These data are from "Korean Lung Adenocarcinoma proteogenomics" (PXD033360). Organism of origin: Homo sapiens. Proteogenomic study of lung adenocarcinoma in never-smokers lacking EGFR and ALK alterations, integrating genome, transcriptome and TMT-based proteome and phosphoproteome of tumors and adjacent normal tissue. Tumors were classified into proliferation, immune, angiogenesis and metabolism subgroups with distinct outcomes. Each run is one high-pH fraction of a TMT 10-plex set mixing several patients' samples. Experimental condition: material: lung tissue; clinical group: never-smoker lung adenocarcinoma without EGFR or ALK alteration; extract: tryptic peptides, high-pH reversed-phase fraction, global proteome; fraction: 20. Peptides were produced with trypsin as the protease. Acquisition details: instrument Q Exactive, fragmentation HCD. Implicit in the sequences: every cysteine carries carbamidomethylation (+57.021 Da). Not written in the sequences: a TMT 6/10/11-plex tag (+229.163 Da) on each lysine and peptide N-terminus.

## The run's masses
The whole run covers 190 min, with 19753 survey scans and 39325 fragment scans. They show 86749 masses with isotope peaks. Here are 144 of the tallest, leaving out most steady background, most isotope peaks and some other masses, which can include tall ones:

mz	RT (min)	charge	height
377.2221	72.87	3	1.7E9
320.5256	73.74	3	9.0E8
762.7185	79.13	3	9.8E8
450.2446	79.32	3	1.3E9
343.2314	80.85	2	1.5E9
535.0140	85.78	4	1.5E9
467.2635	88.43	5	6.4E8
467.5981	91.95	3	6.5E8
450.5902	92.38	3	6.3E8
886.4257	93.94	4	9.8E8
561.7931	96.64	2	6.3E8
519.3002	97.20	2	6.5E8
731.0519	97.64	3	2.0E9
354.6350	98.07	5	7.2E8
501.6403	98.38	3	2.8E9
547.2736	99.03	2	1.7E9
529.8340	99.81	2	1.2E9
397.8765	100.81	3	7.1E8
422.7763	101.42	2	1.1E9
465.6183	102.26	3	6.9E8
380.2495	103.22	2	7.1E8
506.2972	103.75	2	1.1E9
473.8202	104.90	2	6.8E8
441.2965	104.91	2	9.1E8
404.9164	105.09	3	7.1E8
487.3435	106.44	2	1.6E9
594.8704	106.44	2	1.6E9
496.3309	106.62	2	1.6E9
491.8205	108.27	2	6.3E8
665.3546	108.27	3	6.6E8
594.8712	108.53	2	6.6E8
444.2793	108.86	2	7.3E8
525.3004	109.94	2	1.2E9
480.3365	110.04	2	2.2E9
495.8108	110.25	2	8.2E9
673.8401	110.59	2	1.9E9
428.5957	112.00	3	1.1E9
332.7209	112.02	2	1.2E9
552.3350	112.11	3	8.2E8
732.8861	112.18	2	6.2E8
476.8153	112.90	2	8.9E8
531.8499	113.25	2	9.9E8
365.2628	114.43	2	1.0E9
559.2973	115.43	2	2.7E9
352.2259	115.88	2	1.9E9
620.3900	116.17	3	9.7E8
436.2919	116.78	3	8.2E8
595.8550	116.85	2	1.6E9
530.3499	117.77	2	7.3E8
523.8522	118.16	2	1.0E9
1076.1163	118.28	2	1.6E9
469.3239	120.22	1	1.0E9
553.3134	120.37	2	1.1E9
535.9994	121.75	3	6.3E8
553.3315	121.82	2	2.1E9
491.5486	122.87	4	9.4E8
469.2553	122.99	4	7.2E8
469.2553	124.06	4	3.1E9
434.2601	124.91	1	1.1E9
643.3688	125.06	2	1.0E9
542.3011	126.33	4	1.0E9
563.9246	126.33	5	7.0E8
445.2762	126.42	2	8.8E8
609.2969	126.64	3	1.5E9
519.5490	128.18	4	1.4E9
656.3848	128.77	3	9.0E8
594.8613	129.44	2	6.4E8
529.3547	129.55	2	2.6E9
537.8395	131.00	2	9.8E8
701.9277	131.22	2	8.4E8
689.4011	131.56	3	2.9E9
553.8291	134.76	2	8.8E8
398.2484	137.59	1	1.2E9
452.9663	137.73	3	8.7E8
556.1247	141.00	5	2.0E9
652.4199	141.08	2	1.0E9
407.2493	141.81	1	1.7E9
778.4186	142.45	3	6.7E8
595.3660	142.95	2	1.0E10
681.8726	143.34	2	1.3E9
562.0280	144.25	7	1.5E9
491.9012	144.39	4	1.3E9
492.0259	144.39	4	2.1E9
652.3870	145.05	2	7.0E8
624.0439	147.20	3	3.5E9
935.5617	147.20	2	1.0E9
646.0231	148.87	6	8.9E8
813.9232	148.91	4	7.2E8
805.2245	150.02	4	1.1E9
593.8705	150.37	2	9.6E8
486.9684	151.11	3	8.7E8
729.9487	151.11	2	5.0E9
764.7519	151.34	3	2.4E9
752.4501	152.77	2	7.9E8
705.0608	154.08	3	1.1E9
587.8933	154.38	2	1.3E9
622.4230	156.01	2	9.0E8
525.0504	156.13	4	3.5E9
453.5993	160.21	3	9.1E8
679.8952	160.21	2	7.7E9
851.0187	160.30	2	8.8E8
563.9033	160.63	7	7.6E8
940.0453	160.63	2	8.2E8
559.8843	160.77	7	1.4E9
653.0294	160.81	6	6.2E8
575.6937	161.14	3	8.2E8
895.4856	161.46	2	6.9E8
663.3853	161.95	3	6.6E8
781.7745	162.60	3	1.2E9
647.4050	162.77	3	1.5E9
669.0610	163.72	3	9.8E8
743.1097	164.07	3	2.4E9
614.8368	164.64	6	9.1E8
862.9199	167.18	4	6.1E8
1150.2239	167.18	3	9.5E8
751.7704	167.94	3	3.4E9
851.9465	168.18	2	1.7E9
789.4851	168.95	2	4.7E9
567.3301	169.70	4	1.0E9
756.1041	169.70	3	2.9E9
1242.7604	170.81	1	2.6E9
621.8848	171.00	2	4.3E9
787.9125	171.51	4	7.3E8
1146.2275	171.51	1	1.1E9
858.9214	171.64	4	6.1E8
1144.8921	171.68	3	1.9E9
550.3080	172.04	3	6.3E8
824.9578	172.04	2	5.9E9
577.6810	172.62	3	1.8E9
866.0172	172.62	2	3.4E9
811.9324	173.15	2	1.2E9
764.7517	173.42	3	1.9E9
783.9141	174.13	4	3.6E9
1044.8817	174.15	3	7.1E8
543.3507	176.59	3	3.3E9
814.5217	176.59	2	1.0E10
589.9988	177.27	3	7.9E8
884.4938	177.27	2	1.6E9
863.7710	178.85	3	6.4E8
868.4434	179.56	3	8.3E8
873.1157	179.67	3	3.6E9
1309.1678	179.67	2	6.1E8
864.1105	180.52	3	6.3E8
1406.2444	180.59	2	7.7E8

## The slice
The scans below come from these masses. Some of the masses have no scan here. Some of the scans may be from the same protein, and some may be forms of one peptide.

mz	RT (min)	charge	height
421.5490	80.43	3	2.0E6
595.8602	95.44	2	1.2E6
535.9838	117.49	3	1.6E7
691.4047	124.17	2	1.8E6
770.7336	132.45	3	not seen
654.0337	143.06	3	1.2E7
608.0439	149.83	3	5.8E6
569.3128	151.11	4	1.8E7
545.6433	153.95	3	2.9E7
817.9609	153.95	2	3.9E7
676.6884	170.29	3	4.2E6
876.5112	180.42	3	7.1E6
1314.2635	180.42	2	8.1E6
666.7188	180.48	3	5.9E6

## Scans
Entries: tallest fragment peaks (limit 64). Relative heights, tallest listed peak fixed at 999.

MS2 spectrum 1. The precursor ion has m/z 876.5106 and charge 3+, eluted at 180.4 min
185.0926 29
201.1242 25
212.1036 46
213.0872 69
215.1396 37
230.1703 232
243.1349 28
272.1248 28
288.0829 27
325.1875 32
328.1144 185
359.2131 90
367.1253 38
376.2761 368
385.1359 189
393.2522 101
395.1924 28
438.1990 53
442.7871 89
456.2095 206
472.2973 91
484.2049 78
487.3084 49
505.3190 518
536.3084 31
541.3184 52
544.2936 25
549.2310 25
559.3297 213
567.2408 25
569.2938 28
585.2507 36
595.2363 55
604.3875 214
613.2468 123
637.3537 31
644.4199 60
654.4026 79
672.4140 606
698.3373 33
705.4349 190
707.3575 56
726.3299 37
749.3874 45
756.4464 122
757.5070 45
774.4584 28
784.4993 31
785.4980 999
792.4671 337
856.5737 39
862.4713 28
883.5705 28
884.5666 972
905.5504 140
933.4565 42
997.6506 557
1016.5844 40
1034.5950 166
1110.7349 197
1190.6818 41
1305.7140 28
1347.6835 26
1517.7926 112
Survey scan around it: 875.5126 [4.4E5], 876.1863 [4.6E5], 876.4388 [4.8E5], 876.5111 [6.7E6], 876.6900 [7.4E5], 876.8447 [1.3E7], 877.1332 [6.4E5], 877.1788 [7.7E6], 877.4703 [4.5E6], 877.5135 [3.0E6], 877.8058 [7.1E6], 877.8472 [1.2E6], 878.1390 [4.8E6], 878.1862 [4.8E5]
Peak annotations:
y1 376.2761
y2 505.3190
y3 604.3875
y4 705.4349
y5 792.4671
y6 905.5504
y7 1034.5950
y9 1190.6818
y10 1305.7140
y12 1517.7926
b1 359.2131
b2 472.2973
b3 559.3297
b4 672.4140
b5 785.4980
b6 884.5666
b7 997.6506
b8 1110.7349
y2-H2O 487.3084
y5-H2O 774.4584
y7-H2O 1016.5844
b3-H2O 541.3184
b4-H2O 654.4026
a4 644.4199
a5 757.5070
a6 856.5737
internal PD-CO 185.0926
internal LS 201.1242
internal PD 213.0872
internal EL-CO 215.1396
internal EL 243.1349
internal DGV 272.1248
internal DDG 288.0829
internal PDD 328.1144
internal PDDG 385.1359
internal PDDGV 484.2049
internal PDDGVE 613.2468
tag ion 230.1703
Hits:
- ELSLLVLLPDDGVELSTVEK | near certain

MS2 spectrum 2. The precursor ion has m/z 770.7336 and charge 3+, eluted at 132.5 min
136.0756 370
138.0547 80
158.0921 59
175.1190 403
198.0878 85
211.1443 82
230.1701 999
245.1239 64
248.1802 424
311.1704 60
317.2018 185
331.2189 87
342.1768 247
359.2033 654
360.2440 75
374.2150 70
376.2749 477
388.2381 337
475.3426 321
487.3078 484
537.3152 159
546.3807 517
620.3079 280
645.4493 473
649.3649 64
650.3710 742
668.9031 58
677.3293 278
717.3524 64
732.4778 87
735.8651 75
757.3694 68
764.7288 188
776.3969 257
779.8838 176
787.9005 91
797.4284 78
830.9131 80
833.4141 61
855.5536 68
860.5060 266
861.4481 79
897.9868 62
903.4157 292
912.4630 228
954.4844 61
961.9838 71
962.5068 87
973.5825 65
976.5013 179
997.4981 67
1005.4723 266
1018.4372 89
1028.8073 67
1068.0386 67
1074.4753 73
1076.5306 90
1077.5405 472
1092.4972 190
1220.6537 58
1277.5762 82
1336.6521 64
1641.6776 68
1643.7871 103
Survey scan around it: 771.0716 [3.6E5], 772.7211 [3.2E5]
Peak annotations:
y1 175.1190
y3 359.2033
y6 717.3524
y8 903.4157
y9 1018.4372
y14(2+) 830.9131
y16(2+) 961.9838
y17(2+) 997.4981
b1 317.2018
b2 388.2381
b3 487.3078
b4 650.3710
b6 860.5060
b7 973.5825
b12(2+) 797.4284
b13(2+) 861.4481
b15(2+) 976.5013
y1-NH3 158.0921
y2-NH3 245.1239
y3-NH3 342.1768
y14-NH3 1643.7871
a2 360.2440
parent-H2O(3+) 764.7288
internal PL 211.1443
Y immonium 136.0756
tag ion 230.1701
Hits:
- SAVYPLLYRDGEQTEPSR | near certain

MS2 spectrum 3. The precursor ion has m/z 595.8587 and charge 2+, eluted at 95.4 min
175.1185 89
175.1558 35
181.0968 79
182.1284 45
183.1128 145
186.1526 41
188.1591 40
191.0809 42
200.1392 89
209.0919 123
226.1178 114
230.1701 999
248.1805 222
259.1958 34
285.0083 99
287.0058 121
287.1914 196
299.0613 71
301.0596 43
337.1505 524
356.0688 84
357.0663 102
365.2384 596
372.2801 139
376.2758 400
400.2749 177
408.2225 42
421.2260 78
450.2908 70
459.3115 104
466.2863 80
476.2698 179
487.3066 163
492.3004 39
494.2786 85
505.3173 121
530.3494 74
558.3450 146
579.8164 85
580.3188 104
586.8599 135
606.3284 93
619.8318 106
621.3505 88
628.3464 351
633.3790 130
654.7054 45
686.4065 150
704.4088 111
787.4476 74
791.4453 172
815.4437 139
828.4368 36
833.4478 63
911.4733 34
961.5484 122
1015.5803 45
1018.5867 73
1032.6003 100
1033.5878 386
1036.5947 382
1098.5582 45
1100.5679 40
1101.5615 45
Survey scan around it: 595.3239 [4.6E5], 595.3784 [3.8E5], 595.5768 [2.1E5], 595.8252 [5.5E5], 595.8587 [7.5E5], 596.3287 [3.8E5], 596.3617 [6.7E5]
Peak annotations:
y1 376.2758
y2 505.3173
y3 633.3790
y4 704.4088
y5 791.4453
b1 287.1914
b2 400.2749
b3 487.3066
b4 558.3450
b5 686.4065
b6 815.4437
a1 259.1958
a2 372.2801
a3 459.3115
a4 530.3494
a6 787.4476
parent-H2O(2+) 586.8599
tag ion 230.1701
Hits:
- GLSAQEK | near certain

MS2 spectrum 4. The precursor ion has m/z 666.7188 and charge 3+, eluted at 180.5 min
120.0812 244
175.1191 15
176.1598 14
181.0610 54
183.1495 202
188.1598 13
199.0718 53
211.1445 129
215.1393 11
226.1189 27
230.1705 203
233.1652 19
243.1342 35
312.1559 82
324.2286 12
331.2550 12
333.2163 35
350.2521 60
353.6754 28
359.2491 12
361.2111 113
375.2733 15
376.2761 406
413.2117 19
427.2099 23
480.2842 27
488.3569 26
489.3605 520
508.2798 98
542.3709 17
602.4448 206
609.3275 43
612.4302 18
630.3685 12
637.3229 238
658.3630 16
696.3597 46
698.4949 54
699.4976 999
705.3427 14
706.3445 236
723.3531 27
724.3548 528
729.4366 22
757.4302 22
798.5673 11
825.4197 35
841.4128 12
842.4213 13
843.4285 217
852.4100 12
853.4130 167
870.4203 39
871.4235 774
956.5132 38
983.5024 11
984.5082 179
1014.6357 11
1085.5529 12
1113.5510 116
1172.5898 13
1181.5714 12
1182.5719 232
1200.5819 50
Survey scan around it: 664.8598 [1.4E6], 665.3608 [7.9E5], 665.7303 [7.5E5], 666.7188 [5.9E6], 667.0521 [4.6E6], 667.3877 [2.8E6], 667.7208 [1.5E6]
Peak annotations:
y1 376.2761
y2 489.3605
y3 602.4448
y4 699.4976
y4(2+) 350.2521
y5 798.5673
y7 1014.6357
b1 361.2111
b2 508.2798
b3 637.3229
b4 724.3548
b5 871.4235
b6 984.5082
b7 1113.5510
b8 1200.5819
y1-NH3 359.2491
b4-H2O 706.3445
b5-H2O 853.4130
b8-H2O 1182.5719
a1 333.2163
a2 480.2842
a3 609.3275
a4 696.3597
a5 843.4285
a6 956.5132
a7 1085.5529
a8 1172.5898
internal PL-CO 183.1495
internal PL 211.1445
internal IE-CO 215.1393
internal IE 243.1342
internal PLL 324.2286
F immonium 120.0812
tag ion 230.1705
Hits:
- MFESFIESVPLLK | near certain

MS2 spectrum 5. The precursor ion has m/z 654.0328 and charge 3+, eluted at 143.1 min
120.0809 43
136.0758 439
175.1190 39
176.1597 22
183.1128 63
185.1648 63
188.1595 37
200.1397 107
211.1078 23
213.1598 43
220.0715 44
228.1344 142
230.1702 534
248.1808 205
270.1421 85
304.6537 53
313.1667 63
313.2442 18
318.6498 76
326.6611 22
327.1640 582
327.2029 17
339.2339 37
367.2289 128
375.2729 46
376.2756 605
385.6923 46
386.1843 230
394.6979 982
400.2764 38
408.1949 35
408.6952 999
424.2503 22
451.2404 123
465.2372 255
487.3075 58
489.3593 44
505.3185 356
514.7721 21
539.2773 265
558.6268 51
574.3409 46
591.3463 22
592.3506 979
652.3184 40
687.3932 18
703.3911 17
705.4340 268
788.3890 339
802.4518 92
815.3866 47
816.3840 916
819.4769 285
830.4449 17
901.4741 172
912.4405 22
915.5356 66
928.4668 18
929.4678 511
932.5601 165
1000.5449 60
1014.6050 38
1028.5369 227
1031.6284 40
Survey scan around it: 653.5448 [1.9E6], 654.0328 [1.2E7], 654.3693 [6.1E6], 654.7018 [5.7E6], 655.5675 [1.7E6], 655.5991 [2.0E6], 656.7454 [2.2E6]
Peak annotations:
y1 376.2756
y2 505.3185
y3 592.3506
y4 705.4340
y5 819.4769
y6 932.5601
y7 1031.6284
b1 367.2289
b2 424.2503
b3 539.2773
b3(2+) 270.1421
b4(2+) 327.1640
b5 816.3840
b5(2+) 408.6952
b6 929.4678
b6(2+) 465.2372
b7 1028.5369
b7(2+) 514.7721
y2-H2O 487.3075
y3-H2O 574.3409
y5-NH3 802.4518
y6-NH3 915.5356
y7-NH3 1014.6050
b4-NH3(2+) 318.6498
b6-NH3 912.4405
a1 339.2339
a5 788.3890
a6 901.4741
a7 1000.5449
internal LV-CO 185.1648
internal LN-CO 200.1397
internal LV 213.1598
internal LN 228.1344
internal VLN 327.2029
Y immonium 136.0758
tag ion 230.1702
Hits:
- HGDNYLVLNLSEK | near certain

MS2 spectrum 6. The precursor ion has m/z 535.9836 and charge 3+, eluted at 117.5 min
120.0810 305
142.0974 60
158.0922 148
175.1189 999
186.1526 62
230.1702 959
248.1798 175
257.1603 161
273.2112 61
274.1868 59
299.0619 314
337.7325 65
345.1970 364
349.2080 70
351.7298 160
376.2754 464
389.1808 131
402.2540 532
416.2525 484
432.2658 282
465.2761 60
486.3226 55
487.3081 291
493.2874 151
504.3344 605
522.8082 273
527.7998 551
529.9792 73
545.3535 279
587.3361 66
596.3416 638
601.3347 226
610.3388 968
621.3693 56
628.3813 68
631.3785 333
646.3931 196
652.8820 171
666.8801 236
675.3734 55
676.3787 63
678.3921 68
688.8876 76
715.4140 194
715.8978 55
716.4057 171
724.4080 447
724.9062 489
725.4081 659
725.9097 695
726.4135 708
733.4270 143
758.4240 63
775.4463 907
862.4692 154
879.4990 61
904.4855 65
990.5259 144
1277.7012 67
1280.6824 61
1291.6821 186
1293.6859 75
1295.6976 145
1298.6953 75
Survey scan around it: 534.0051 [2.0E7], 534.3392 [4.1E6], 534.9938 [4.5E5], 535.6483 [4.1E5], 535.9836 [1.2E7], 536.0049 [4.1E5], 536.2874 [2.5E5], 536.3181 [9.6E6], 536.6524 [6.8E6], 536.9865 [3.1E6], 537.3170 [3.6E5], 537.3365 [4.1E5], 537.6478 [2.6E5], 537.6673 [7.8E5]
Peak annotations:
y1 175.1189
y2 274.1868
y5 621.3693
y6 678.3921
y7 775.4463
y8 904.4855
y9(2+) 631.3785
b1 345.1970
b2(2+) 351.7298
b3(2+) 416.2525
b5(2+) 493.2874
b7(2+) 610.3388
b8(2+) 666.8801
b9(2+) 716.4057
y1-NH3 158.0922
y2-NH3 257.1603
y7-NH3 758.4240
b6-H2O(2+) 527.7998
b7-H2O(2+) 601.3347
parent-H2O(3+) 529.9792
internal PGSF 389.1808
F immonium 120.0810
tag ion 230.1702
Hits:
- DKEPGSFIVR | near certain

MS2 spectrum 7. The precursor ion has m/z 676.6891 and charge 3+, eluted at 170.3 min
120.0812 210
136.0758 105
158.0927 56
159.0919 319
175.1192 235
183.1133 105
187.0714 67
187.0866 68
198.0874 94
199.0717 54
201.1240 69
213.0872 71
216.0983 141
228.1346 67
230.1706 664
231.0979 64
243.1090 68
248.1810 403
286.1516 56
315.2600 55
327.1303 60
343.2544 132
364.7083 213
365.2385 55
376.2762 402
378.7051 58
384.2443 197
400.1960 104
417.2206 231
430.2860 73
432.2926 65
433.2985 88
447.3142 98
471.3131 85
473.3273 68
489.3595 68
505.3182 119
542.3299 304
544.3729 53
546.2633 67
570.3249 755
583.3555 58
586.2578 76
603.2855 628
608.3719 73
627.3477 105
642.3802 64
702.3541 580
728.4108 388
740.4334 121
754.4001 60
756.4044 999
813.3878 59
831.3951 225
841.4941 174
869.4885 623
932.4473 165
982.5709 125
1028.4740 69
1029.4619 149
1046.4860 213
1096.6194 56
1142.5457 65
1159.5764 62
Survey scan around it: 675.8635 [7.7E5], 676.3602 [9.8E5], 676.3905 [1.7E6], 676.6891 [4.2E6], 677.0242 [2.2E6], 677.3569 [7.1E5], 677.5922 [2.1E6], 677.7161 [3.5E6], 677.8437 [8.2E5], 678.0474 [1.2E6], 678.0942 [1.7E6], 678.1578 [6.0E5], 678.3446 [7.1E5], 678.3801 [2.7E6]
Peak annotations:
y1 175.1192
y3 417.2206
y4 546.2633
y5 603.2855
y6 702.3541
y7 831.3951
y8 932.4473
y9 1046.4860
y10 1159.5764
b2 384.2443
b3 570.3249
b4 756.4044
b5 869.4885
b6 982.5709
b7 1096.6194
y1-NH3 158.0927
y2-NH3 286.1516
y3-NH3 400.1960
y5-NH3 586.2578
y7-H2O 813.3878
y9-H2O 1028.4740
y9-NH3 1029.4619
y10-NH3 1142.5457
a3 542.3299
a4 728.4108
a5 841.4941
internal GE 187.0714
internal NT-H2O 198.0874
internal TE-H2O 213.0872
internal NT 216.0983
internal LN 228.1346
internal TE 231.0979
internal NQ 243.1090
W immonium 159.0919
tag ion 230.1706
Hits:
- PGWWLLNTEVGENQR | near certain

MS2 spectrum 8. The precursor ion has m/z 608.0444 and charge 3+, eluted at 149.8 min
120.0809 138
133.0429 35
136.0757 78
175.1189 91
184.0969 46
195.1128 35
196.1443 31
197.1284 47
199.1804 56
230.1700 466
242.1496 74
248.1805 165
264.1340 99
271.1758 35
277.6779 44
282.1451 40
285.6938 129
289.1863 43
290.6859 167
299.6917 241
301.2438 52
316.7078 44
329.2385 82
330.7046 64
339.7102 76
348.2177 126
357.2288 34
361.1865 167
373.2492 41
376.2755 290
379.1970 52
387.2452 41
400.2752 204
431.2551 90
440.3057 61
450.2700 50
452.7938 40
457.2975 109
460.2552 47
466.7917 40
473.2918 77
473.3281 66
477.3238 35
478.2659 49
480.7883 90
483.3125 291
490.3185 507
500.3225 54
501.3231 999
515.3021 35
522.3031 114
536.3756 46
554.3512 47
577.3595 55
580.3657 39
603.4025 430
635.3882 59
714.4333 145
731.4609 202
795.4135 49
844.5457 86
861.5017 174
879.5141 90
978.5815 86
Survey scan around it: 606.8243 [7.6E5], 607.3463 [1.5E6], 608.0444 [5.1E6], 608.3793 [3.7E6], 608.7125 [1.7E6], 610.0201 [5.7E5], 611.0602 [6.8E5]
Peak annotations:
y1 376.2755
y2 490.3185
y3 603.4025
y4 731.4609
y5 844.5457
b1 329.2385
b2 400.2752
b3 501.3231
b7 879.5141
b8 978.5815
y2-NH3 473.2918
y4-NH3 714.4333
b3-H2O 483.3125
b4-H2O 580.3657
b7-H2O 861.5017
a1 301.2438
a3 473.3281
internal PP 195.1128
internal LQ 242.1496
internal PPS-H2O 264.1340
internal PPS 282.1451
internal PPPS 379.1970
internal PPPSV 478.2659
tag ion 230.1700
Hits:
- VATPPPSVLQLNK | near certain

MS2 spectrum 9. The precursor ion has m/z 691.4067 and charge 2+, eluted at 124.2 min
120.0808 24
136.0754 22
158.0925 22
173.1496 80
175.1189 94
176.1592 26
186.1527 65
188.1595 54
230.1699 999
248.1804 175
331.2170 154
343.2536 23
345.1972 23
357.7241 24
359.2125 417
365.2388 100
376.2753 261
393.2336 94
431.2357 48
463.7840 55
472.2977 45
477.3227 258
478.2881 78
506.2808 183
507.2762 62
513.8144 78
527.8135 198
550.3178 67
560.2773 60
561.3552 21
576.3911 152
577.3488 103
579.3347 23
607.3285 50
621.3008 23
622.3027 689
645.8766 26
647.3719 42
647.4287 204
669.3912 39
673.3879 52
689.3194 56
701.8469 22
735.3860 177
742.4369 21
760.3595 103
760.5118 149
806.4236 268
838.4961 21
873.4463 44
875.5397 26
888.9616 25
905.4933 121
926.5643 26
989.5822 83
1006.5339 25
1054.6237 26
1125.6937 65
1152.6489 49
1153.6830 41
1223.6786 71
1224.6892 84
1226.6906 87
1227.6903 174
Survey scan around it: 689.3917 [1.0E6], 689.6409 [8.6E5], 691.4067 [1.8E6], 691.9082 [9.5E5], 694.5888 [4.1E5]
Peak annotations:
y1 376.2753
y2 477.3227
y3 576.3911
y4 647.4287
y5 760.5118
y6 875.5397
y7 989.5822
b1 393.2336
b2 507.2762
b3 622.3027
b4 735.3860
b5 806.4236
b6 905.4933
b7 1006.5339
a1 365.2388
Y immonium 136.0754
tag ion 230.1699
Hits:
- YNDIAVTK | near certain

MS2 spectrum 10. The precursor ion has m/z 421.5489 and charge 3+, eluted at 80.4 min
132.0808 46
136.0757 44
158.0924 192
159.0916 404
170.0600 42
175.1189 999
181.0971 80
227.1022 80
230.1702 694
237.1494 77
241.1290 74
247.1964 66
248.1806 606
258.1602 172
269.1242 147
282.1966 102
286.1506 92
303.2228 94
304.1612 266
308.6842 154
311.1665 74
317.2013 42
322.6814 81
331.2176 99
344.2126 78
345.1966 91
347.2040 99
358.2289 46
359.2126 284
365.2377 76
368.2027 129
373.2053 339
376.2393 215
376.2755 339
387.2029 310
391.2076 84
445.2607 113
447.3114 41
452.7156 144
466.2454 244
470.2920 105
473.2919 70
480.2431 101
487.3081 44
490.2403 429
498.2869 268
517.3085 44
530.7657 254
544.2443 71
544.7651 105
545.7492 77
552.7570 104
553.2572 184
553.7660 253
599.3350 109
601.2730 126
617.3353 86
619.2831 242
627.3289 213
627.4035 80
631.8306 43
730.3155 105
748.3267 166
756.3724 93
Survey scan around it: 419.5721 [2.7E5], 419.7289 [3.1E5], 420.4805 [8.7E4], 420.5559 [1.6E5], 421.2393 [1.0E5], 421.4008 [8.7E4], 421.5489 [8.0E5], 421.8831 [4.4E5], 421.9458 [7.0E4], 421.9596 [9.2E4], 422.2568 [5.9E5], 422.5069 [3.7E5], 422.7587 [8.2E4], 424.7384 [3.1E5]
Peak annotations:
y1 175.1189
y2 304.1612
y3 490.2403
y4 619.2831
y5 748.3267
y6(2+) 452.7156
b1 359.2126
b2(2+) 258.1602
b3(2+) 322.6814
b4(2+) 387.2029
b5(2+) 480.2431
b6(2+) 544.7651
y1-NH3 158.0924
y2-H2O 286.1506
y4-H2O 601.2730
y5-H2O 730.3155
b2-NH3 498.2869
b3-NH3 627.3289
b4-NH3 756.3724
a1 331.2176
W immonium 159.0916
tag ion 230.1702
Hits:
- EREEWER | near certain

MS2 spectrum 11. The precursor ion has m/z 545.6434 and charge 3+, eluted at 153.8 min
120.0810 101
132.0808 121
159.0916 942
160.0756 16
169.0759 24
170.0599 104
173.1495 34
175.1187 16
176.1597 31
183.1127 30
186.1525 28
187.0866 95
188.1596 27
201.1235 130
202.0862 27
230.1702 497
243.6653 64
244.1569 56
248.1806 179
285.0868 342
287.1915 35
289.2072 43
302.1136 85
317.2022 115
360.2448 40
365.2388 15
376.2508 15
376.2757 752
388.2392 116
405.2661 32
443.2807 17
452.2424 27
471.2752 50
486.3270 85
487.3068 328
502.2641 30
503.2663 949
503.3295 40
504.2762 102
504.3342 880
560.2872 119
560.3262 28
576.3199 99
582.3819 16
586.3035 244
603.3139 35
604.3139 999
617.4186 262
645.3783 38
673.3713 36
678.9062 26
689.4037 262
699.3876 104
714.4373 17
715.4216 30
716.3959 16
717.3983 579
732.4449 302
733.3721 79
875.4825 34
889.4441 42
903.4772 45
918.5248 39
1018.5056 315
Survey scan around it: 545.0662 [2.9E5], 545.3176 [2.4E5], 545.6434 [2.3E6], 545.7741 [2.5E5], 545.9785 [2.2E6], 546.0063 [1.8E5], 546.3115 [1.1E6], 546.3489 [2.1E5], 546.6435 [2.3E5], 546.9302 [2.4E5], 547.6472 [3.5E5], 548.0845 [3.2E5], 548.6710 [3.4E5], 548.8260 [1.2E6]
Peak annotations:
y1 376.2757
y2 504.3342
y3 617.4186
y4 732.4449
y5 918.5248
b1 317.2022
b2 388.2392
b3 503.2663
b4 604.3139
b5 717.3983
b6 903.4772
b7 1018.5056
y2-H2O 486.3270
y2-NH3 487.3068
y2-NH3(2+) 244.1569
y4-H2O 714.4373
y4-NH3 715.4216
b4-H2O 586.3035
b5-H2O 699.3876
a1 289.2072
a2 360.2448
a4 576.3199
a5 689.4037
a6 875.4825
internal WD 302.1136
W immonium 159.0916
tag ion 230.1702
Hits:
- SADTLWDIQK | near certain

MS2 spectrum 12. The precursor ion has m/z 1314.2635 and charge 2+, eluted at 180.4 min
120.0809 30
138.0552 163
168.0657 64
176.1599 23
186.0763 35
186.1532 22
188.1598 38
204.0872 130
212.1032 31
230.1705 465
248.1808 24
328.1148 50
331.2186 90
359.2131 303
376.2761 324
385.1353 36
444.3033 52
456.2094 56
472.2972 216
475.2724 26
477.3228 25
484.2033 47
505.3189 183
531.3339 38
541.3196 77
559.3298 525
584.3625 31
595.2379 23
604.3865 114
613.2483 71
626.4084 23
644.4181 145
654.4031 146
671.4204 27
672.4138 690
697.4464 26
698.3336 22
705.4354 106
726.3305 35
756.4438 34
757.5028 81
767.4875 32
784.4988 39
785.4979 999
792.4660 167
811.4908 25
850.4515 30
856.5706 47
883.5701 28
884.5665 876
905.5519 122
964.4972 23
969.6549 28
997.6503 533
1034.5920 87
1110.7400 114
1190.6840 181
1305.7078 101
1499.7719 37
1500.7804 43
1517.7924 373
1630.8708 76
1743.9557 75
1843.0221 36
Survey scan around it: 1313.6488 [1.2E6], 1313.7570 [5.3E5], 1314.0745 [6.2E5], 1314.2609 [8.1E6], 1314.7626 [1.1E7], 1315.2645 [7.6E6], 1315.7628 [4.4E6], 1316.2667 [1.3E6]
Same neutral mass as scan 1, in a different charge state and at about the same time. Shared peaks include scan 1's y3, y4, y5, y6, y7, y9, y10 and y12.
Peak annotations:
y1 376.2761
y2 505.3189
y3 604.3865
y4 705.4354
y5 792.4660
y6 905.5519
y7 1034.5920
y9 1190.6840
y10 1305.7078
y12 1517.7924
y13 1630.8708
y14 1743.9557
y15 1843.0221
b1 359.2131
b2 472.2972
b3 559.3298
b4 672.4138
b5 785.4979
b6 884.5665
b7 997.6503
b8 1110.7400
y12-H2O 1499.7719
b3-H2O 541.3196
b4-H2O 654.4031
b5-H2O 767.4875
a1 331.2186
a2 444.3033
a3 531.3339
a4 644.4181
a5 757.5028
a6 856.5706
a7 969.6549
internal PDD 328.1148
internal PDDG 385.1353
internal PDDGV 484.2033
internal PDDGVE 613.2483
tag ion 230.1705
y12-H2O+i 1500.7804
Hits:
- ELSLLVLLPDDGVELSTVEK | near certain

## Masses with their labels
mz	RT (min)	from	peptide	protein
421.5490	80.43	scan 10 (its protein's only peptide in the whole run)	EREEWER	CLASRP (rests on one peptide)
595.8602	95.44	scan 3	GLSAQEK	TNS3
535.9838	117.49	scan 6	DKEPGSFIVR	TNS3
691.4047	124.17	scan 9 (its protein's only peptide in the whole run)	YNDIAVTK	USP25 (rests on one peptide)
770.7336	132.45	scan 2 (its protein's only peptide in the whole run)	SAVYPLLYRDGEQTEPSR	NCOR2 (rests on one peptide)
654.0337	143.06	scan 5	HGDNYLVLNLSEK	TNS3
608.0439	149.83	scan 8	VATPPPSVLQLNK	TNS3
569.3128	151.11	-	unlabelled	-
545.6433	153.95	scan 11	SADTLWDIQK	LDHB
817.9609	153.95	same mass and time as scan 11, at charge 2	SADTLWDIQK	LDHB
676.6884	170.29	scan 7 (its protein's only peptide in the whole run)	PGWWLLNTEVGENQR	F5 (rests on one peptide)
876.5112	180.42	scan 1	ELSLLVLLPDDGVELSTVEK	SERPINB9
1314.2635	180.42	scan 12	ELSLLVLLPDDGVELSTVEK	SERPINB9
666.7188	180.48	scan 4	MFESFIESVPLLK	PRKAR2A

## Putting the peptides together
- Scans 3, 5, 6 and 8: 4 peptides of Tensin-3 (TNS3, Q68CZ2). These scans cover residues 45-57, 416-422, 1188-1197 and 1212-1224 of its 1445 residues.